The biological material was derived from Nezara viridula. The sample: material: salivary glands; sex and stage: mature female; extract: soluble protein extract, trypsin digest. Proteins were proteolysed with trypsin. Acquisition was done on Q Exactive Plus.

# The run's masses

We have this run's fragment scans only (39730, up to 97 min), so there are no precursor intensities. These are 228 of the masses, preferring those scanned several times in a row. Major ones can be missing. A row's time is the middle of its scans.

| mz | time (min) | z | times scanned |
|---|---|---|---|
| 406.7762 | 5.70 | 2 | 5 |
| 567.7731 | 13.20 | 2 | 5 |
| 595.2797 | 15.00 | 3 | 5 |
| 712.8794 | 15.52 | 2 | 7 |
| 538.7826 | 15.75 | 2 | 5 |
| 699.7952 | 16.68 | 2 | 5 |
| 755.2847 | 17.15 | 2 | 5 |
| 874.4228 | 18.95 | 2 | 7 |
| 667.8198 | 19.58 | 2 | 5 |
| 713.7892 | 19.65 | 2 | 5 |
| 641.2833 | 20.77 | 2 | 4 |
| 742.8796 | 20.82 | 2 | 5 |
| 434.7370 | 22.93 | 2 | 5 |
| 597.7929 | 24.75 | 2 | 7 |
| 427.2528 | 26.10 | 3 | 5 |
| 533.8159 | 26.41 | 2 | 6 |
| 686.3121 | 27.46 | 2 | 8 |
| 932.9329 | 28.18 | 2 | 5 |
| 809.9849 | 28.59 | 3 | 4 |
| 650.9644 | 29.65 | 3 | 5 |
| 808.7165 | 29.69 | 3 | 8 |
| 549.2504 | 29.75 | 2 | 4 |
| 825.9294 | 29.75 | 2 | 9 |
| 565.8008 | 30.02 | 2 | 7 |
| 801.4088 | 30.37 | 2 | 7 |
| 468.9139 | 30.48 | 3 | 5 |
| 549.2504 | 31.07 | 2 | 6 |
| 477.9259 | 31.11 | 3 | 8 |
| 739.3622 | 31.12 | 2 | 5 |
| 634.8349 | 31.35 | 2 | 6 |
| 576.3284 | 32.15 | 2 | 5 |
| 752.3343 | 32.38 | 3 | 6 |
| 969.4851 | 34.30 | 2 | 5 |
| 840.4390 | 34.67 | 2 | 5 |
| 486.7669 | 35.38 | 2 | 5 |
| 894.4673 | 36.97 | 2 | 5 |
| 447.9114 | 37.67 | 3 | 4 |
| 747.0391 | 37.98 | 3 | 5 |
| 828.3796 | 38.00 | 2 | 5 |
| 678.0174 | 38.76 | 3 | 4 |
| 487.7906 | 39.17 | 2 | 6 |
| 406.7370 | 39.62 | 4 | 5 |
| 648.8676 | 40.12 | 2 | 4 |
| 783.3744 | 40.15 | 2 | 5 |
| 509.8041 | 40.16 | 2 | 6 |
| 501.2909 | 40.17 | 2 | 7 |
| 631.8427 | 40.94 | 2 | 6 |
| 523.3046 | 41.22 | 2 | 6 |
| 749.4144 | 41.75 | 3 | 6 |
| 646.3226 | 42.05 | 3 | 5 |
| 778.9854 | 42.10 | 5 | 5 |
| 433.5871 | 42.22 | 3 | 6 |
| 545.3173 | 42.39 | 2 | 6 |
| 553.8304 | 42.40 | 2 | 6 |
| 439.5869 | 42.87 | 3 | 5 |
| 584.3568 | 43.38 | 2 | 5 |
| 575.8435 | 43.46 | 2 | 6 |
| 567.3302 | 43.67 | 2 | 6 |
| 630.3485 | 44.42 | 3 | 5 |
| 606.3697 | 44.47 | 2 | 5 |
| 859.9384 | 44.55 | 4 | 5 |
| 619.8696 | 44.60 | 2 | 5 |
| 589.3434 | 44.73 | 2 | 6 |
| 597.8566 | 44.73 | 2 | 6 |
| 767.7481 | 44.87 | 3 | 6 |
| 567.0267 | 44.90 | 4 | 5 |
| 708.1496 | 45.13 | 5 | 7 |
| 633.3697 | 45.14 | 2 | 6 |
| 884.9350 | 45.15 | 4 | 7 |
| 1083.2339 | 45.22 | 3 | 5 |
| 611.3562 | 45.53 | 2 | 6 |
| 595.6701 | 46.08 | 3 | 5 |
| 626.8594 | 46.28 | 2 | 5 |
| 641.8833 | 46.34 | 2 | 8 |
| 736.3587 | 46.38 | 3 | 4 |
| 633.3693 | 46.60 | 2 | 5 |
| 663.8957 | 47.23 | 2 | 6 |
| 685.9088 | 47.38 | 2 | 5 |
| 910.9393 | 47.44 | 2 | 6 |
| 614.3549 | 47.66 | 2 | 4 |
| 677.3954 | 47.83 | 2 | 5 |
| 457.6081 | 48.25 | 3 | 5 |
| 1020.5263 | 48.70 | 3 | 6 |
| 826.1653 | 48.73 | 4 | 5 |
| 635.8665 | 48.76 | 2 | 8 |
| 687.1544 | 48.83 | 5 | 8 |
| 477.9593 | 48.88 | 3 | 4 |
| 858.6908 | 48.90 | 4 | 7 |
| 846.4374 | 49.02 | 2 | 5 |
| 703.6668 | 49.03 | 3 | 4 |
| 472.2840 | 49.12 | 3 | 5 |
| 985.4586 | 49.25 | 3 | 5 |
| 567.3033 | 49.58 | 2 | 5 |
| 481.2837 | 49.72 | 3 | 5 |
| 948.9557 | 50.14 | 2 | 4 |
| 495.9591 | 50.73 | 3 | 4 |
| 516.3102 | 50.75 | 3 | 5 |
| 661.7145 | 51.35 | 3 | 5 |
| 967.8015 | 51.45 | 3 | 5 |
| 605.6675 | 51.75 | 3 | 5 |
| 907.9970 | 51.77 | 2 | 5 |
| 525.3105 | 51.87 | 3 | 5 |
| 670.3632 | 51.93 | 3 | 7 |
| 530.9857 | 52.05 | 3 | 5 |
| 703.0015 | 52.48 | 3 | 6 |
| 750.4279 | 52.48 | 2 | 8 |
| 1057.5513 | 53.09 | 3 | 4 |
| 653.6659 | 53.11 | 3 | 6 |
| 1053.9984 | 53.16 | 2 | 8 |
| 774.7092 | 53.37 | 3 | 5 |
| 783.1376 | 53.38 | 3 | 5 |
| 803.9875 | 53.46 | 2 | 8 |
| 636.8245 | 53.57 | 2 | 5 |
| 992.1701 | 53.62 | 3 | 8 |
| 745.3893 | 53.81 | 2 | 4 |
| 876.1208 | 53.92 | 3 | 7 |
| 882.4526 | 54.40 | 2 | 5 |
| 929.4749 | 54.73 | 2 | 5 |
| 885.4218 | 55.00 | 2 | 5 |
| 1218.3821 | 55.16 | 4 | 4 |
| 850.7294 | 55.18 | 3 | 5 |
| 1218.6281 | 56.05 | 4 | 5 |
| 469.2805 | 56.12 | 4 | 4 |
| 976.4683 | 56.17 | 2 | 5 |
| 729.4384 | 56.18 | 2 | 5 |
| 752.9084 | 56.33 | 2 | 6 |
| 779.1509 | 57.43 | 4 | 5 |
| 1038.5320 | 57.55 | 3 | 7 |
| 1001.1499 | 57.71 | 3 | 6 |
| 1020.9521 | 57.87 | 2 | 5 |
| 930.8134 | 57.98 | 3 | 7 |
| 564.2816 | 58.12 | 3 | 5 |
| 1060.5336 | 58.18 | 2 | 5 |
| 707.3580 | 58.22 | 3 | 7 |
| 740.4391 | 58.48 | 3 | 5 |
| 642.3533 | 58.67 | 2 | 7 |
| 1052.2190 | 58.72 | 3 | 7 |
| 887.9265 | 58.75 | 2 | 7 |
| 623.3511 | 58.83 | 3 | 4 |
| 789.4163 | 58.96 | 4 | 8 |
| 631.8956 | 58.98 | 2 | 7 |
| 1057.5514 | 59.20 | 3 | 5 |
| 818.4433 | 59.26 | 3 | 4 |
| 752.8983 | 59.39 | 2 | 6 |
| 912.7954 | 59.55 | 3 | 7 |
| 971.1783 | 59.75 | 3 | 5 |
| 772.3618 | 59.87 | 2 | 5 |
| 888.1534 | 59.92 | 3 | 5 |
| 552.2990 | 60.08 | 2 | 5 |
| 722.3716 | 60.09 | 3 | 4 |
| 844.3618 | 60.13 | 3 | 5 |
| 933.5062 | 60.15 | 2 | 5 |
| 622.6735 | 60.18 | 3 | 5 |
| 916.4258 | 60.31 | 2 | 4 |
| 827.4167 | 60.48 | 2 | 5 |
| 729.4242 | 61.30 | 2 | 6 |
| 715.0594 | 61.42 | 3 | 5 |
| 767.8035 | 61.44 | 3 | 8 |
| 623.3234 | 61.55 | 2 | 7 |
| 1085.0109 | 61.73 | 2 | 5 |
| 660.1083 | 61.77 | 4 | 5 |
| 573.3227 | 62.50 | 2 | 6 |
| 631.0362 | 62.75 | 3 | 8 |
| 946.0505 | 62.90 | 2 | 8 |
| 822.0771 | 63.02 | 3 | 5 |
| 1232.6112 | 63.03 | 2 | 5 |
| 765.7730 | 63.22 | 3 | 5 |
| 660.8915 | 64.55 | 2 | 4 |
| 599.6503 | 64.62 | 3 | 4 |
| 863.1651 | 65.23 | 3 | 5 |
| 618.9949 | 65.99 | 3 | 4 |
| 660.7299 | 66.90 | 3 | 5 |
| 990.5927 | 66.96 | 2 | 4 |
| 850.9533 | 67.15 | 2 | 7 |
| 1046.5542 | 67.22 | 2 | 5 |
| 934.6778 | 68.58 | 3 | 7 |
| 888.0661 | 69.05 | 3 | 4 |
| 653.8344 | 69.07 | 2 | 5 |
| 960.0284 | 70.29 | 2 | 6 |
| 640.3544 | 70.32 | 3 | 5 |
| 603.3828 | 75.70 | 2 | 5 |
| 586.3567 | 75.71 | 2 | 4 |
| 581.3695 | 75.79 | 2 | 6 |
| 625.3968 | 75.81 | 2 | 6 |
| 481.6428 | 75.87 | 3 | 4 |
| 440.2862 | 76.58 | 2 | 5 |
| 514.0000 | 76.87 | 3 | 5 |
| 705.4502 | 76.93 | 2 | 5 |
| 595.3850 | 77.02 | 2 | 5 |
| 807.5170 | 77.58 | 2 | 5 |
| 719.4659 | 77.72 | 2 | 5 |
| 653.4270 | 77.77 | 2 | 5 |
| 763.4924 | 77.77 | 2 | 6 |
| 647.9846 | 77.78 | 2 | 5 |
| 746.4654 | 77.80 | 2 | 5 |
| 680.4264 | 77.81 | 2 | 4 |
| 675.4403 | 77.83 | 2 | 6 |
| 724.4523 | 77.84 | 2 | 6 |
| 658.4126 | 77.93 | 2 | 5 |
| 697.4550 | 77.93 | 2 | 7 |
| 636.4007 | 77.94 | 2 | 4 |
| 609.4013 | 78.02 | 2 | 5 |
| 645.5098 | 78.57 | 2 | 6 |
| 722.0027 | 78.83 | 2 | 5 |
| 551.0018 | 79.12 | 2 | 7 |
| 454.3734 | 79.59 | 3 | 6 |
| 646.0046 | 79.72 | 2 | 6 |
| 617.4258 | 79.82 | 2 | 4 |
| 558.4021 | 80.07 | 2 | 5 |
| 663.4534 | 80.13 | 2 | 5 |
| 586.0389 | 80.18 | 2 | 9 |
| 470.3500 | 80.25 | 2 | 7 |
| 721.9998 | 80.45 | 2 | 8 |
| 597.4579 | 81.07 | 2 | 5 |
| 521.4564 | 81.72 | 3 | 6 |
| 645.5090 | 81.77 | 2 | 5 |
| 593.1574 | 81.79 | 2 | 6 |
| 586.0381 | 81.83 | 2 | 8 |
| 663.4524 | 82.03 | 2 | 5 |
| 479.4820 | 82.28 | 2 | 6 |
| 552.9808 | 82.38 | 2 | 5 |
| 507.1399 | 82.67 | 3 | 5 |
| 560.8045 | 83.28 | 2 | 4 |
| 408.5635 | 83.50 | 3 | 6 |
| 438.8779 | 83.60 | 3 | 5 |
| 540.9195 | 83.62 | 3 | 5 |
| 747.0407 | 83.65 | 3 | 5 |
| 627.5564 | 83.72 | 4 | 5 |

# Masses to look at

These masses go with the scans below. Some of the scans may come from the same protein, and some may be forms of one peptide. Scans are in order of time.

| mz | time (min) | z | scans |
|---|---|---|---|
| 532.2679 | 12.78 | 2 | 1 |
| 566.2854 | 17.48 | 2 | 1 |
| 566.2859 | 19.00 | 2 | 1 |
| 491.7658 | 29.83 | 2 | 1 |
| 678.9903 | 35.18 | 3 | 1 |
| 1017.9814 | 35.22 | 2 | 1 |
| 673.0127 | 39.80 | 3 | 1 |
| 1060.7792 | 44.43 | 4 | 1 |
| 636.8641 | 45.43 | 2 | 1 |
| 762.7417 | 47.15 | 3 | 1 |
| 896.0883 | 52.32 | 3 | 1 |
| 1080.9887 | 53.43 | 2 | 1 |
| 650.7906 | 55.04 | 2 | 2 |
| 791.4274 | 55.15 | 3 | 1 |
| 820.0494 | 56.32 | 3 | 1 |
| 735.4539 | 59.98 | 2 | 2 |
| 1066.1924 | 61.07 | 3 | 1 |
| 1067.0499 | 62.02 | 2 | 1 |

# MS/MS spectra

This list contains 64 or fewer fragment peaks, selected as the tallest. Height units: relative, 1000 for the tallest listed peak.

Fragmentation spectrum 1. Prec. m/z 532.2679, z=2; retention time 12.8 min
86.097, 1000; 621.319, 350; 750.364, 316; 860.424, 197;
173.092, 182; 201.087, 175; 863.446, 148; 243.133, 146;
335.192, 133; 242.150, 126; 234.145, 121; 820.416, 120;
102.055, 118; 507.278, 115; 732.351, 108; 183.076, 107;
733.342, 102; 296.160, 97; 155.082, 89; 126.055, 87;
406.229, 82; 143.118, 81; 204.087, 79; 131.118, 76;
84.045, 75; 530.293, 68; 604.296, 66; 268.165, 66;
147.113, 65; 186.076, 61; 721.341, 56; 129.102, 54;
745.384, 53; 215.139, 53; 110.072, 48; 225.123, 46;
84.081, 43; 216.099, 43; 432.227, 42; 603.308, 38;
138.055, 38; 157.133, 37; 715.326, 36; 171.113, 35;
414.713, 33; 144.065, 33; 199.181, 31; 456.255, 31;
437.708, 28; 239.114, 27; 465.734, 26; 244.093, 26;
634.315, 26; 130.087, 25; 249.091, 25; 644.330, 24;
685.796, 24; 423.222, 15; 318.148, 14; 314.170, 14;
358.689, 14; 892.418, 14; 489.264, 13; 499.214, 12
Fragment annotation:
- 147.113: y1
- 234.145: y2
- 335.192: y3
- 406.229: y4
- 507.278: y5
- 621.319: y6
- 750.364: y7
- 863.446: y8
- 432.227: y8^2
- 201.087: b2
- 314.170: b3
- 129.102: y1-18
- 130.087: y1-17
- 489.264: y5-18
- 603.308: y6-18
- 604.296: y6-17
- 732.351: y7-18
- 733.342: y7-17
- 423.222: y8-18^2
- 183.076: b2-18
- 296.160: b3-18
- 102.055: a1
- 173.092: a2
- 215.139: int LE-28
- 216.099: int NT
- 225.123: int LE-18
- 243.133: int LE
- 244.093: int EN
- 84.045: Imm-E-18
- 84.081: Imm-K-17
- 86.097: Imm-L/I
Interpretation: EALENTATSK [firm]
From: Enoyl-[acyl-carrier-protein] reductase, mitochondrial (NEZAVI_LOCUS14956, A0A9P0MYJ9)

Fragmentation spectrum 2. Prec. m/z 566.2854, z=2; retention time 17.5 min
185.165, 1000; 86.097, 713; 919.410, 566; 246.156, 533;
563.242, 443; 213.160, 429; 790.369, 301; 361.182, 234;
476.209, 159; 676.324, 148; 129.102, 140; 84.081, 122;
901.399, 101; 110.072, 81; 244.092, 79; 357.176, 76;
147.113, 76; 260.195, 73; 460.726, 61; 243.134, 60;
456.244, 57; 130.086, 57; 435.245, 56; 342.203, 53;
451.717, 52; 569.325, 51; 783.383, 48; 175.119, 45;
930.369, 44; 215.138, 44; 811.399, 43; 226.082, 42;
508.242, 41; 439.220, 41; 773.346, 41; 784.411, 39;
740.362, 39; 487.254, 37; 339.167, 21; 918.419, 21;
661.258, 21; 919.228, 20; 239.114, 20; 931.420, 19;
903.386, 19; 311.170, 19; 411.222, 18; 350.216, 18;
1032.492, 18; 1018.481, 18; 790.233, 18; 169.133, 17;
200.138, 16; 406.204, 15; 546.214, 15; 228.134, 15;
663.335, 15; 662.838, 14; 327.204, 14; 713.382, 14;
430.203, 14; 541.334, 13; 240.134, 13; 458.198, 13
Fragment annotation:
- 175.119: y1
- 790.369: y6
- 919.410: y7
- 1018.481: y8
- 213.160: b2
- 342.203: b3
- 773.346: y6-17
- 901.399: y7-18
- 439.220: b4-18
- 185.165: a2
- 84.081: Imm-K-17
- 86.097: Imm-L/I
Interpretation: LVEDEEKNR [tentative]
From: Uncharacterized protein (NEZAVI_LOCUS1316, A0A9P0H0A2), if the peptide is right

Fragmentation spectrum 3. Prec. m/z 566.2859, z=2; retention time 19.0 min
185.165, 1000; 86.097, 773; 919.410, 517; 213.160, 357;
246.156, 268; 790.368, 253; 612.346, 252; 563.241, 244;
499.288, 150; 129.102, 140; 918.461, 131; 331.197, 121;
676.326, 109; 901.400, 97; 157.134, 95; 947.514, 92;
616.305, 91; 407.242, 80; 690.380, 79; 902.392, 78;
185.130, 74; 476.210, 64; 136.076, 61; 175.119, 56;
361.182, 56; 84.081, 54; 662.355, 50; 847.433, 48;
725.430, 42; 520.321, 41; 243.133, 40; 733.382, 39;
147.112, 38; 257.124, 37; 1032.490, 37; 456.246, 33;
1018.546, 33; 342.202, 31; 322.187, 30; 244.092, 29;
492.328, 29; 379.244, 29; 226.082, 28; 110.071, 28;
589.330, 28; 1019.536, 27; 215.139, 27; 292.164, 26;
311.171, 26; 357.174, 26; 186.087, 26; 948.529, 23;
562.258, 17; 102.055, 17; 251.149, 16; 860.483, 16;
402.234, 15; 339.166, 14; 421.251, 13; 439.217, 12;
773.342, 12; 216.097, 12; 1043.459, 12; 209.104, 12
Fragment annotation: no assignments
Interpretation: no peptide assigned
Some peaks fit a peptide that may have been co-isolated: LVANAYPAPSK [z=2] - y1 147.112, b2 213.160, y3 331.197, y4 402.234, y5 499.288, y6 662.355, y8 847.433

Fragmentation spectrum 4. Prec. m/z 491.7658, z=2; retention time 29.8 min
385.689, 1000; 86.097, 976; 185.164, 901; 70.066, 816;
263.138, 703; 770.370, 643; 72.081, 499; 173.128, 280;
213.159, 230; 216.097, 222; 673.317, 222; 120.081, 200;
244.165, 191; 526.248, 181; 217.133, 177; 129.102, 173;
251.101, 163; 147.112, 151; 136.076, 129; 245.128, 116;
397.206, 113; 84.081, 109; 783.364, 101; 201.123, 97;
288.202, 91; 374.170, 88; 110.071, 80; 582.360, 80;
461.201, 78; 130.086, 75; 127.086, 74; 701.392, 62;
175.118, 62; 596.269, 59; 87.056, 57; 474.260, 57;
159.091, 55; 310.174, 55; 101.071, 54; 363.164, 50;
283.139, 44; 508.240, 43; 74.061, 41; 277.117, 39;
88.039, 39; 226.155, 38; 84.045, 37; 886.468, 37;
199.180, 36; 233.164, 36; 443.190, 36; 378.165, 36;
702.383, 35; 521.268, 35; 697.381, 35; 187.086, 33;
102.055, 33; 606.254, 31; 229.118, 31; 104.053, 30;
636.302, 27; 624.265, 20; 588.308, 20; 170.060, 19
Fragment annotation:
- 147.112: y1
- 310.174: y2
- 397.206: y3
- 526.248: y4
- 673.317: y5
- 770.370: y6
- 385.689: y6^2
- 213.159: b2
- 129.102: y1-18
- 130.086: y1-17
- 508.240: y4-18
- 185.164: a2
- 217.133: int PF-28
- 245.128: int PF
- 251.101: int SY
- 277.117: int FE
- 374.170: int PFE
- 461.201: int PFES
- 624.265: int PFESY
- 70.066: Imm-P
- 72.081: Imm-V
- 84.045: Imm-E-18
- 84.081: Imm-K-17
- 86.097: Imm-L/I
- 102.055: Imm-E
- 120.081: Imm-F
- 136.076: Imm-Y
Interpretation: LVPFESYK [firm]
From: Enoyl-[acyl-carrier-protein] reductase, mitochondrial (NEZAVI_LOCUS14956, A0A9P0MYJ9)

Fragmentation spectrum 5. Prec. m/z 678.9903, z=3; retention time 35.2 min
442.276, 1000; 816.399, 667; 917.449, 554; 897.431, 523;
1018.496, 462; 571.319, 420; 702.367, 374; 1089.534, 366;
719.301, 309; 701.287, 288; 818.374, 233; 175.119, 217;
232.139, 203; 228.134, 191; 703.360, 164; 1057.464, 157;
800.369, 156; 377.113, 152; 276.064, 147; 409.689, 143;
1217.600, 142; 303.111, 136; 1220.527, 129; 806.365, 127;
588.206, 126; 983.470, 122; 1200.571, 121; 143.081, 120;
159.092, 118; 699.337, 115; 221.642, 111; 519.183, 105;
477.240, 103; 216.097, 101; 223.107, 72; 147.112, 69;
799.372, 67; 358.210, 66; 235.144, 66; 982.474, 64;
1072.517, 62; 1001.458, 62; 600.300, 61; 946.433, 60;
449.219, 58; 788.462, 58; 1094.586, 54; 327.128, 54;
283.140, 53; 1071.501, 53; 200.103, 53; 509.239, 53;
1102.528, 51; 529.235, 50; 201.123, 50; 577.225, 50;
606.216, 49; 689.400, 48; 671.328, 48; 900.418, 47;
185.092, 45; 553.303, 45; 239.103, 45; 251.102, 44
Fragment annotation:
- 175.119: y1
- 232.139: y2
- 442.276: y4
- 221.642: y4^2
- 571.319: y5
- 702.367: y6
- 816.399: y7
- 917.449: y8
- 1018.496: y9
- 1089.534: y10
- 1217.600: y11
- 982.474: y18^2
- 143.081: b2
- 303.111: b3
- 519.183: b5
- 606.216: b6
- 719.301: b7
- 818.374: b8
- 946.433: b9
- 553.303: y5-18
- 799.372: y7-17
- 900.418: y8-17
- 1001.458: y9-17
- 1072.517: y10-17
- 1200.571: y11-17
- 600.300: y11-18^2
- 588.206: b6-18
- 701.287: b7-18
- 800.369: b8-18
- 200.103: int QA
- 201.123: int SL
- 216.097: int TN
- 228.134: int VQ
- 276.064: int C[Carbamidomethyl]D
- 377.113: int C[Carbamidomethyl]DT
Interpretation: AAC[Carbamidomethyl]DTSLVQATTNMEPIGR [firm]
From: Guanine nucleotide-binding protein G(I)/G(S)/G(T) subunit beta-1 (NEZAVI_LOCUS14189, A0A9P0MWH2)

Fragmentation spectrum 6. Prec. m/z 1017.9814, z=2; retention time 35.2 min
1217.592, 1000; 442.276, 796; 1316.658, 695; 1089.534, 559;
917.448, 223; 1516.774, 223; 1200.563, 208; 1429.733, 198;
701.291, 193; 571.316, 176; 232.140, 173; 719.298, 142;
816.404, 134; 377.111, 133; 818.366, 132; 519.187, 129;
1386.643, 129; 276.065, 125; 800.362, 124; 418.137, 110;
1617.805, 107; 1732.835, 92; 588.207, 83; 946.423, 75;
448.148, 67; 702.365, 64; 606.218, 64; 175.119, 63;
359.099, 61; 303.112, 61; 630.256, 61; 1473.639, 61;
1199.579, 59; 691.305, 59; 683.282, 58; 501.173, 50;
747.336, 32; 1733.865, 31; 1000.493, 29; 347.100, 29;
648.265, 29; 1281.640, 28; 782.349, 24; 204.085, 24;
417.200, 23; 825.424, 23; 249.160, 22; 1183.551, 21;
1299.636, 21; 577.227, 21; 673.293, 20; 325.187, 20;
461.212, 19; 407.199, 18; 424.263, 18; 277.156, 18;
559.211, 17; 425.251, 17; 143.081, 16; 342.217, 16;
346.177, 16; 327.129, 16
Same neutral mass as scan 5, in a different charge state and at about the same time. Shared peaks include scan 5's y2, y4, y5, y6, y7, y8, y10 and y11.
Fragment annotation:
- 175.119: y1
- 232.140: y2
- 442.276: y4
- 571.316: y5
- 702.365: y6
- 816.404: y7
- 917.448: y8
- 1089.534: y10
- 1217.592: y11
- 1316.658: y12
- 1429.733: y13
- 1516.774: y14
- 1617.805: y15
- 1732.835: y16
- 143.081: b2
- 303.112: b3
- 418.137: b4
- 519.187: b5
- 606.218: b6
- 719.298: b7
- 818.366: b8
- 946.423: b9
- 424.263: y4-18
- 425.251: y4-17
- 1000.493: y9-18
- 1199.579: y11-18
- 1200.563: y11-17
- 1299.636: y12-17
- 501.173: b5-18
- 588.207: b6-18
- 701.291: b7-18
- 800.362: b8-18
- 691.305: a7
- 276.065: int C[Carbamidomethyl]D
- 347.100: int AC[Carbamidomethyl]D
- 359.099: int C[Carbamidomethyl]DT-18
- 377.111: int C[Carbamidomethyl]DT
- 417.200: int DTSL
- 448.148: int AC[Carbamidomethyl]DT
Interpretation: AAC[Carbamidomethyl]DTSLVQATTNMEPIGR [firm]
From: Guanine nucleotide-binding protein G(I)/G(S)/G(T) subunit beta-1 (NEZAVI_LOCUS14189, A0A9P0MWH2)

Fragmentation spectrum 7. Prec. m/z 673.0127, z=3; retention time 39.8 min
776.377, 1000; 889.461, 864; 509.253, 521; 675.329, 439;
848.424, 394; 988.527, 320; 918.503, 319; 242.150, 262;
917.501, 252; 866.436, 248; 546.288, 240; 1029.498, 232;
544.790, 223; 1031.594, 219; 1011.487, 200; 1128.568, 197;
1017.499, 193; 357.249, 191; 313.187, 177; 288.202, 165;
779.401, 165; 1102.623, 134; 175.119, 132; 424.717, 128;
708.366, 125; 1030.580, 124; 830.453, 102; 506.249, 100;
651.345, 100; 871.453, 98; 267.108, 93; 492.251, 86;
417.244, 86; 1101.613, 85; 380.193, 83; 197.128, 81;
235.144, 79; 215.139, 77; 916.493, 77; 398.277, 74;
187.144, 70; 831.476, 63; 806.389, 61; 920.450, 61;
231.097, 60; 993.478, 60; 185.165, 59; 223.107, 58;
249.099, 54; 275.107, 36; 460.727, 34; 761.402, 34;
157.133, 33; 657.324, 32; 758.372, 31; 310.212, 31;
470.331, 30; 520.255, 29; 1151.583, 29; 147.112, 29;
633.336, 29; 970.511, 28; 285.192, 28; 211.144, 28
Fragment annotation:
- 175.119: y1
- 288.202: y2
- 417.244: y3
- 546.288: y4
- 675.329: y5
- 776.377: y6
- 889.461: y7
- 988.527: y8
- 1151.583: y9
- 267.108: b2
- 380.193: b3
- 651.345: b6
- 708.366: b7
- 779.401: b8
- 866.436: b9
- 1029.498: b10
- 1128.568: b11
- 657.324: y5-18
- 758.372: y6-18
- 871.453: y7-18
- 970.511: y8-18
- 249.099: b2-18
- 520.255: b5-18
- 633.336: b6-18
- 848.424: b9-18
- 424.717: b9-18^2
- 1011.487: b10-18
- 506.249: b10-18^2
- 187.144: int LT-28
- 197.128: int LT-18
- 215.139: int LT
- 231.097: int TE
- 242.150: int LGA
Interpretation: EHLTGLGASYVLTEEELR [firm]
From: Enoyl-[acyl-carrier-protein] reductase, mitochondrial (NEZAVI_LOCUS14956, A0A9P0MYJ9)

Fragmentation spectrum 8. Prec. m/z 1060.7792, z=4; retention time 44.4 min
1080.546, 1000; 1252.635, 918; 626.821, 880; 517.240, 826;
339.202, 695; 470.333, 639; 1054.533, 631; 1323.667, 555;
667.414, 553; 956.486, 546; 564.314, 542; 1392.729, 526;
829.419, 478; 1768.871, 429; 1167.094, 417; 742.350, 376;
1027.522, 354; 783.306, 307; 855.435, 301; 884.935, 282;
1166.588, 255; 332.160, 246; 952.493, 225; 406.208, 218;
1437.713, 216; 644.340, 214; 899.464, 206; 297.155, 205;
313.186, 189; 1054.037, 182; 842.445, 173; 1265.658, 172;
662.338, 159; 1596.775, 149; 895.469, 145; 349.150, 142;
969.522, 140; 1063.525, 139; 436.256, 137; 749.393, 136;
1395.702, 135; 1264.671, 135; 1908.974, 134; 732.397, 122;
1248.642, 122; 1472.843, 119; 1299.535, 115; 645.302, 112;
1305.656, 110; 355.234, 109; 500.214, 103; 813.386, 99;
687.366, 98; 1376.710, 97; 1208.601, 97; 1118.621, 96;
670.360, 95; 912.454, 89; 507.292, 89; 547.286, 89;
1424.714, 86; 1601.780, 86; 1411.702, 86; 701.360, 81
Fragment annotation: no assignments
Interpretation: no reliable match

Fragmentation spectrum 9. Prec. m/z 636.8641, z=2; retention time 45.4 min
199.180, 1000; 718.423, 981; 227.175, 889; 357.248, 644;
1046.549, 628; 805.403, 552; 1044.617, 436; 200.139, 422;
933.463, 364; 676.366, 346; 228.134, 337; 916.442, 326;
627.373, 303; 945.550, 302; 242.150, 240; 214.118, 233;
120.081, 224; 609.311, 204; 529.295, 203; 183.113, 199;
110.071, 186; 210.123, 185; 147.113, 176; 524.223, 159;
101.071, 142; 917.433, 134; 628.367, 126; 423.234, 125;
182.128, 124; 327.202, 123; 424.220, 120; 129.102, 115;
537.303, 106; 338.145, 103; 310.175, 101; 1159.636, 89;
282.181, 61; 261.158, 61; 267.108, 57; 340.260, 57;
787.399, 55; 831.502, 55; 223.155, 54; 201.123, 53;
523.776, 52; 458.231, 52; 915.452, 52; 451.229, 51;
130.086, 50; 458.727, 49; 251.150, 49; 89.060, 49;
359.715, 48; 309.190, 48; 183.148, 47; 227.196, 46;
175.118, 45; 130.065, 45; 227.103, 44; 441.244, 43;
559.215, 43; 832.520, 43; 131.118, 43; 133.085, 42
Fragment annotation:
- 147.113: y1
- 357.248: y3
- 529.295: y5
- 676.366: y6
- 805.403: y7
- 933.463: y8
- 1046.549: y9
- 523.776: y9^2
- 1159.636: y10
- 227.175: b2
- 340.260: b3
- 129.102: y1-18
- 130.086: y1-17
- 787.399: y7-18
- 915.452: y8-18
- 916.442: y8-17
- 458.231: y8-18^2
- 458.727: y8-17^2
- 199.180: a2
- 242.150: int IQ
- 101.071: Imm-Q
- 120.081: Imm-F
Interpretation: LLIQEFGDPLK [firm]
From: Enoyl-[acyl-carrier-protein] reductase, mitochondrial (NEZAVI_LOCUS14956, A0A9P0MYJ9)
Probable co-eluting peptide: QVVNIPSFIVR [z=2] - y1 175.118, b2 228.134, b3 327.202, b4 441.244, y6 718.423, y7 831.502, y8 945.550, y9 1044.617

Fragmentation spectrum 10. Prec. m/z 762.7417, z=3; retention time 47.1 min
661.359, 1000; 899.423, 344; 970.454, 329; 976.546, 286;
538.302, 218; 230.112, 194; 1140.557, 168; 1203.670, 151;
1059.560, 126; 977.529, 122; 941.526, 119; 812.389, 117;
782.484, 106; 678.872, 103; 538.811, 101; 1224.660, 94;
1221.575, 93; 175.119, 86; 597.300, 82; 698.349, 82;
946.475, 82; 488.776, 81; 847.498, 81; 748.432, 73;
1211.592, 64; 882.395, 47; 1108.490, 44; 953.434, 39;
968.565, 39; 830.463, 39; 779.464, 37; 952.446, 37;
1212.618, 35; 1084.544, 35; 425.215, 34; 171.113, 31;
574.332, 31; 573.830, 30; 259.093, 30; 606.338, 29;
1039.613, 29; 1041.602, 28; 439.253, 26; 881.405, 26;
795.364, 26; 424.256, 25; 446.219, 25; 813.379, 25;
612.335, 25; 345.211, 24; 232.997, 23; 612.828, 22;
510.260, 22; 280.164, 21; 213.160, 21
Fragment annotation:
- 175.119: y1
- 510.260: y4
- 597.300: y5
- 698.349: y6
- 812.389: y7
- 899.423: y8
- 970.454: y9
- 1140.557: y11
- 1211.592: y12
- 538.302: b5
- 748.432: b7
- 847.498: b8
- 976.546: b9
- 1203.670: b12
- 795.364: y7-17
- 881.405: y8-18
- 882.395: y8-17
- 952.446: y9-18
- 953.434: y9-17
- 830.463: b8-17
- 171.113: int VA
- 213.160: int LV
- 424.256: int NVPL
- 425.215: int PNNV
- 439.253: int PLVE
Interpretation: IPNNVPLVEVAGIASNTSTAYR [firm]
From: Enoyl-[acyl-carrier-protein] reductase, mitochondrial (NEZAVI_LOCUS14956, A0A9P0MYJ9)

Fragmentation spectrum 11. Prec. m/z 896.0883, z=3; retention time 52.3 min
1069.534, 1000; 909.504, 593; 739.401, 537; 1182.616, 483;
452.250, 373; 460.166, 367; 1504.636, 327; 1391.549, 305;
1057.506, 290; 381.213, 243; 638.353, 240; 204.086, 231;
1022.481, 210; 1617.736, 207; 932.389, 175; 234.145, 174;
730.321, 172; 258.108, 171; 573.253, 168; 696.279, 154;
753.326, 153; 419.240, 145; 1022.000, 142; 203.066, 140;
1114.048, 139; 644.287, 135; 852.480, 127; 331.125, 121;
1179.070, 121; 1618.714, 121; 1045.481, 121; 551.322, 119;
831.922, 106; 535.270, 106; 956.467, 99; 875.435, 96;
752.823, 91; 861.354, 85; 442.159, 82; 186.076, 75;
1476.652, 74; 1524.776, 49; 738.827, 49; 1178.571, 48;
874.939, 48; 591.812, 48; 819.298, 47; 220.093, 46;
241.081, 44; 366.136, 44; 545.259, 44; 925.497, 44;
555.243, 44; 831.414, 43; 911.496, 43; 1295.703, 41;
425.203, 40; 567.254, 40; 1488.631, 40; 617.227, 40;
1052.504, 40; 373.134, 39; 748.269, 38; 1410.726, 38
Fragment annotation:
- 234.145: y2
- 381.213: y3
- 452.250: y4
- 551.322: y5
- 638.353: y6
- 739.401: y7
- 852.480: y8
- 909.504: y9
- 1069.534: y10
- 535.270: y10^2
- 1182.616: y11
- 591.812: y11^2
- 1295.703: y12
- 1524.776: y14
- 831.414: y15^2
- 874.939: y16^2
- 956.467: y17^2
- 1057.506: y19^2
- 1114.048: y20^2
- 1178.571: y21^2
- 203.066: b2
- 331.125: b3
- 460.166: b4
- 573.253: b5
- 644.287: b6
- 1391.549: b12
- 696.279: b12^2
- 1504.636: b13
- 752.823: b13^2
- 1617.736: b14
- 1052.504: y10-17
- 442.159: b4-18
- 555.243: b5-18
- 545.259: a5
- 258.108: int QE
- 373.134: int DQE
- 753.326: b13^2 13C
- 875.435: y16^2 13C
- 1179.070: y21^2 13C
Interpretation: SDQELAMYSHDNIIC[Carbamidomethyl]GITSVAFSK [firm]
From: Guanine nucleotide-binding protein G(I)/G(S)/G(T) subunit beta-1 (NEZAVI_LOCUS14189, A0A9P0MWH2)

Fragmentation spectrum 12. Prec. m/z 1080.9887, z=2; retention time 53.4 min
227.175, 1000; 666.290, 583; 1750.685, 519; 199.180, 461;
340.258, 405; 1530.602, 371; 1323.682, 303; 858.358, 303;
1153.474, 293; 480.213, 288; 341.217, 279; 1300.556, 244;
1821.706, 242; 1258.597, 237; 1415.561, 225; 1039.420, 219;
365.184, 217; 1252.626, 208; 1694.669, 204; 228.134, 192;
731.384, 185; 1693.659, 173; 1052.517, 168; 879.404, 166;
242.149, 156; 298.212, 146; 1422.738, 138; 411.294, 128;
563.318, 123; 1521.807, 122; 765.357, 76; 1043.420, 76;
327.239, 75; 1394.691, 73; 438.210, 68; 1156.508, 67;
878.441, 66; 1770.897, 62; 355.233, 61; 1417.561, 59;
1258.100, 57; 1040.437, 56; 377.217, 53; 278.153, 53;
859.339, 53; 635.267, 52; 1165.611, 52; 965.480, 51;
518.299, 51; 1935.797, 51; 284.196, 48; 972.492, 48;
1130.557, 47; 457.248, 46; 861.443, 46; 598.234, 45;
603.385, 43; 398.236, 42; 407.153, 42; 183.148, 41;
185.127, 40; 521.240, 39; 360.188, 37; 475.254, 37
Fragment annotation:
- 278.153: y2
- 365.184: y3
- 480.213: y4
- 666.290: y5
- 765.357: y6
- 879.404: y7
- 1039.420: y8
- 1153.474: y9
- 1300.556: y10
- 1415.561: y11
- 1530.602: y12
- 1693.659: y13
- 1750.685: y14
- 1821.706: y15
- 227.175: b2
- 340.258: b3
- 411.294: b4
- 861.443: b8
- 199.180: a2
- 185.127: int LA
- 242.149: int LAG
- 298.212: int LLA
- 355.233: int LLAG
- 407.153: int AGYD
- 1694.669: y13 13C
Interpretation: LLLAGYDDFNC[Carbamidomethyl]NVWDSMK [firm]
From: Guanine nucleotide-binding protein G(I)/G(S)/G(T) subunit beta-1 (NEZAVI_LOCUS14189, A0A9P0MWH2)

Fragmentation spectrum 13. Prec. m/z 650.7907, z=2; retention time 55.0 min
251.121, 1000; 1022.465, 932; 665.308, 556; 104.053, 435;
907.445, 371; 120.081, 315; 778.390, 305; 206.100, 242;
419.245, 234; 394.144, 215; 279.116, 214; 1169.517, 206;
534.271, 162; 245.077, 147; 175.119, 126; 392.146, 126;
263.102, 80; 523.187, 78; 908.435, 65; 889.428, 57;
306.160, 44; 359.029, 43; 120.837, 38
Fragment annotation:
- 175.119: y1
- 306.160: y2
- 419.245: y3
- 534.271: y4
- 665.308: y5
- 778.390: y6
- 907.445: y7
- 1022.465: y8
- 279.116: b2
- 394.144: b3
- 523.187: b4
- 889.428: y7-18
- 251.121: a2
- 245.077: int DE
- 263.102: int FD
- 392.146: int FDE
- 104.053: Imm-M
- 120.081: Imm-F
Interpretation: MFDEIMDLMR [firm]
From: Enoyl-[acyl-carrier-protein] reductase, mitochondrial (NEZAVI_LOCUS14956, A0A9P0MYJ9)

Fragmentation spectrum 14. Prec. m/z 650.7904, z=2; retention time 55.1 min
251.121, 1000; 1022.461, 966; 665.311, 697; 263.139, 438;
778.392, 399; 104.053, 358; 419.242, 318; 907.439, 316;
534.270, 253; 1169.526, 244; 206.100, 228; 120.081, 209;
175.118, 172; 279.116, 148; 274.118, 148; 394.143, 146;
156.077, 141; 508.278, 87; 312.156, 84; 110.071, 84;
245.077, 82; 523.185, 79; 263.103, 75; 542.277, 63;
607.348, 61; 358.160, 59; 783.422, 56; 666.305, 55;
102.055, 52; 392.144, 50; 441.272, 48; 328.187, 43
Same precursor as scan 13 and at about the same time. Shared peaks include that scan's b4, y1, y3, y4, y5, y6, y7 and y8.
Fragment annotation:
- 175.118: y1
- 419.242: y3
- 534.270: y4
- 665.311: y5
- 778.392: y6
- 907.439: y7
- 1022.461: y8
- 1169.526: y9
- 279.116: b2
- 394.143: b3
- 523.185: b4
- 251.121: a2
- 245.077: int DE
- 263.103: int FD
- 358.160: int DEI
- 392.144: int FDE
- 102.055: Imm-E
- 104.053: Imm-M
- 120.081: Imm-F
Interpretation: MFDEIMDLMR [firm]
From: Enoyl-[acyl-carrier-protein] reductase, mitochondrial (NEZAVI_LOCUS14956, A0A9P0MYJ9)

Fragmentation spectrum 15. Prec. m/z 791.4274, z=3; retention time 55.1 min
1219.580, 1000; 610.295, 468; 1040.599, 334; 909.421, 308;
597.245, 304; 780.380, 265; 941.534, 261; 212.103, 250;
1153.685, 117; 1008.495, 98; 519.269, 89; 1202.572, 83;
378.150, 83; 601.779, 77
Fragment annotation:
- 519.269: y4
- 780.380: y6
- 909.421: y7
- 1008.495: y8
- 1219.580: y10
- 610.295: y10^2
- 941.534: b9
- 1040.599: b10
- 1153.685: b11
- 1202.572: y10-17
- 601.779: y10-17^2
- 212.103: int PN
Interpretation: VKDLTVGDIVIPNVENFGTWR [good]
From: Enoyl-[acyl-carrier-protein] reductase, mitochondrial (NEZAVI_LOCUS14956, A0A9P0MYJ9)

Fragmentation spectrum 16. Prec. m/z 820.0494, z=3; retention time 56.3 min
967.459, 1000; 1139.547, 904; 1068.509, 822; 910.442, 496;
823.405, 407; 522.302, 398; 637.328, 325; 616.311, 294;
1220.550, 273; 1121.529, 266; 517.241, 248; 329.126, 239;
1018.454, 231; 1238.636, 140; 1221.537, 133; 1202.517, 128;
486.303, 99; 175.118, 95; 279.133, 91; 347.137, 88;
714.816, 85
Fragment annotation:
- 175.118: y1
- 522.302: y4
- 637.328: y5
- 823.405: y6
- 910.442: y7
- 967.459: y8
- 1068.509: y9
- 1139.547: y10
- 347.137: b3
- 517.241: b5
- 616.311: b6
- 1018.454: b10
- 1121.529: y10-18
- 329.126: b3-18
- 1202.517: b12-18
Interpretation: VSC[Carbamidomethyl]LGVTEDGMAVATGSWDSFLR [firm]
From: Guanine nucleotide-binding protein G(I)/G(S)/G(T) subunit beta-1 (NEZAVI_LOCUS14189, A0A9P0MWH2)

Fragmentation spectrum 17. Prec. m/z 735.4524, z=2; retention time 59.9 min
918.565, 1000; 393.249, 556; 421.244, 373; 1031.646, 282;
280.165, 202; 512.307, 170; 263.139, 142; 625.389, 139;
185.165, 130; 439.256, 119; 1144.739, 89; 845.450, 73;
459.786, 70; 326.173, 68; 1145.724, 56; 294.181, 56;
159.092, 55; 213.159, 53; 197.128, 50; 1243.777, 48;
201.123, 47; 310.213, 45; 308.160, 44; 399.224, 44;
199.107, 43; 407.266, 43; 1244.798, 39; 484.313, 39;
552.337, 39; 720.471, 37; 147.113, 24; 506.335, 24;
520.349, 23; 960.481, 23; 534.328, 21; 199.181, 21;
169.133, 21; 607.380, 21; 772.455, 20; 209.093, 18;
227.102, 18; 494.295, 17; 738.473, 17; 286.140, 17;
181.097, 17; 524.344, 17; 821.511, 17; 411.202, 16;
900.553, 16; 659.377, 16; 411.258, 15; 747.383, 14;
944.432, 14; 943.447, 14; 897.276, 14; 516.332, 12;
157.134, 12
Fragment annotation:
- 147.113: y1
- 294.181: y2
- 407.266: y3
- 520.349: y4
- 720.471: y6
- 821.511: y7
- 411.258: y7^2
- 918.565: y8
- 459.786: y8^2
- 1031.646: y9
- 516.332: y9^2
- 1144.739: y10
- 227.102: b2
- 326.173: b3
- 439.256: b4
- 552.337: b5
- 900.553: y8-18
- 209.093: b2-18
- 308.160: b3-18
- 421.244: b4-18
- 534.328: b5-18
- 199.107: a2
- 524.344: a5
- 169.133: int PV-28
- 185.165: int VI-28
- 197.128: int PV
- 201.123: int SL
- 213.159: int VI
- 286.140: int PTS
- 310.213: int PVI
- 399.224: int IPTS
- 512.307: int PTSLL
- 625.389: int PTSLLI
Interpretation: EPVIIPTSLLIFK [firm]
From: Enoyl-[acyl-carrier-protein] reductase, mitochondrial (NEZAVI_LOCUS14956, A0A9P0MYJ9)

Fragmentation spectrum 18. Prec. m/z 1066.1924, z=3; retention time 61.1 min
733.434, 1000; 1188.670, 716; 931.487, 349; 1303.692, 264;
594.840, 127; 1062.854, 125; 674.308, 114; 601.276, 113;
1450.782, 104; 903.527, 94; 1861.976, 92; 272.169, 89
Fragment annotation:
- 272.169: y2
- 733.434: y7
- 903.527: y9
- 1188.670: y12
- 594.840: y12^2
- 1303.692: y13
- 1450.782: y14
- 1861.976: y19
- 931.487: y19^2
- 601.276: int PFNNQ
Interpretation: GGGGMIFNPFNNQPGSGLFDPSTGLPGPPLPR isolated at M+1 [speculative] / GGGGMIFNPFN[Deamidated]NQPGSGLFDPSTGLPGPPLPR [speculative] / GGGGMIFN[Deamidated]PFNNQPGSGLFDPSTGLPGPPLPR [speculative] / GGGGMIFNPFNN[Deamidated]QPGSGLFDPSTGLPGPPLPR [speculative]
From: Proteasome inhibitor PI31 subunit (NEZAVI_LOCUS15431, A0A9P0HUV0), if the peptide is right

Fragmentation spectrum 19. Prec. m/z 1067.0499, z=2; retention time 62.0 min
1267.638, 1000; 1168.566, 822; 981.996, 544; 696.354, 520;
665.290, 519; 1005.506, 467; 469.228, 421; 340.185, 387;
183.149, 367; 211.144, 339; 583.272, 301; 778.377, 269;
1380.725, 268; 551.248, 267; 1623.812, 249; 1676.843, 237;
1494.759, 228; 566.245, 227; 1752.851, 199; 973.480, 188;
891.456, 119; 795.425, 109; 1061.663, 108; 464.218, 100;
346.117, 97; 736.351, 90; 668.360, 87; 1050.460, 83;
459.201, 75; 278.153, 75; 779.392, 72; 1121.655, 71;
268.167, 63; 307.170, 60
Fragment annotation:
- 278.153: y2
- 464.218: y4
- 551.248: y5
- 665.290: y6
- 778.377: y7
- 891.456: y8
- 1005.506: y9
- 1168.566: y10
- 1267.638: y11
- 1380.725: y12
- 1494.759: y13
- 1623.812: y14
- 1752.851: y15
- 981.996: y17^2
- 268.167: b3
- 973.480: y17-17^2
- 736.351: b7-17
- 183.149: int IP-28
- 211.144: int IP
- 340.185: int PLE
- 469.228: int PLEE
- 583.272: int PLEEN
- 696.354: int PLEENI
Interpretation: GIPLEENIVYNLLNSGEMK [firm]
From: Proteasome inhibitor PI31 subunit (NEZAVI_LOCUS15431, A0A9P0HUV0)

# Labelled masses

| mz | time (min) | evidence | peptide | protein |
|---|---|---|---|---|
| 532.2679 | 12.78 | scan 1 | EALENTATSK | Enoyl-[acyl-carrier-protein] reductase, mitochondrial (A0A9P0MYJ9) |
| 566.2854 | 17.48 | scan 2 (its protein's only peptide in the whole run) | LVEDEEKNR (only a guess) | Uncharacterized protein (A0A9P0H0A2), if the peptide is right (rests on one peptide) |
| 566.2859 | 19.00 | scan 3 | not assigned | - |
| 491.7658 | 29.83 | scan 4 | LVPFESYK | Enoyl-[acyl-carrier-protein] reductase, mitochondrial (A0A9P0MYJ9) |
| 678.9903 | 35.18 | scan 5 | AAC[Carbamidomethyl]DTSLVQATTNMEPIGR | Guanine nucleotide-binding protein G(I)/G(S)/G(T) subunit beta-1 (A0A9P0MWH2) |
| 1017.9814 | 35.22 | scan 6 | AAC[Carbamidomethyl]DTSLVQATTNMEPIGR | Guanine nucleotide-binding protein G(I)/G(S)/G(T) subunit beta-1 (A0A9P0MWH2) |
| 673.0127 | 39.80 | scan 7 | EHLTGLGASYVLTEEELR | Enoyl-[acyl-carrier-protein] reductase, mitochondrial (A0A9P0MYJ9) |
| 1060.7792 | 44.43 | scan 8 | not assigned | - |
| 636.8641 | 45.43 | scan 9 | LLIQEFGDPLK | Enoyl-[acyl-carrier-protein] reductase, mitochondrial (A0A9P0MYJ9) |
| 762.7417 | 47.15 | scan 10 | IPNNVPLVEVAGIASNTSTAYR | Enoyl-[acyl-carrier-protein] reductase, mitochondrial (A0A9P0MYJ9) |
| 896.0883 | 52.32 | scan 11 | SDQELAMYSHDNIIC[Carbamidomethyl]GITSVAFSK | Guanine nucleotide-binding protein G(I)/G(S)/G(T) subunit beta-1 (A0A9P0MWH2) |
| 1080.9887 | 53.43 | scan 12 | LLLAGYDDFNC[Carbamidomethyl]NVWDSMK | Guanine nucleotide-binding protein G(I)/G(S)/G(T) subunit beta-1 (A0A9P0MWH2) |
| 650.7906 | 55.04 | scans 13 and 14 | MFDEIMDLMR | Enoyl-[acyl-carrier-protein] reductase, mitochondrial (A0A9P0MYJ9) |
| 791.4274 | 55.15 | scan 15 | VKDLTVGDIVIPNVENFGTWR | Enoyl-[acyl-carrier-protein] reductase, mitochondrial (A0A9P0MYJ9) |
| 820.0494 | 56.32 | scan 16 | VSC[Carbamidomethyl]LGVTEDGMAVATGSWDSFLR | Guanine nucleotide-binding protein G(I)/G(S)/G(T) subunit beta-1 (A0A9P0MWH2) |
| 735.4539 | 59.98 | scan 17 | EPVIIPTSLLIFK | Enoyl-[acyl-carrier-protein] reductase, mitochondrial (A0A9P0MYJ9) |
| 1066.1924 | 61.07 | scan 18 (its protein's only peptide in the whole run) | GGGGMIFNPFNNQPGSGLFDPSTGLPGPPLPR isolated at M+1 (only a guess) | Proteasome inhibitor PI31 subunit (A0A9P0HUV0), if the peptide is right (rests on one peptide) |
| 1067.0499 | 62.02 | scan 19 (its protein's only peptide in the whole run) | GIPLEENIVYNLLNSGEMK | Proteasome inhibitor PI31 subunit (A0A9P0HUV0) (rests on one peptide) |

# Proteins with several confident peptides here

- Scans 1, 4, 7, 9, 10, 13, 14, 15 and 17: 8 peptides of Enoyl-[acyl-carrier-protein] reductase, mitochondrial (NEZAVI_LOCUS14956, A0A9P0MYJ9). These scans cover residues 36-46, 109-129, 142-163, 216-233, 280-292, 317-326 and 337-354 of its 381 residues.
- Scans 5, 6, 11, 12 and 16: 4 peptides of Guanine nucleotide-binding protein G(I)/G(S)/G(T) subunit beta-1 (NEZAVI_LOCUS14189, A0A9P0MWH2). These scans cover residues 24-42, 257-280, 284-301 and 315-337 of its 340 residues.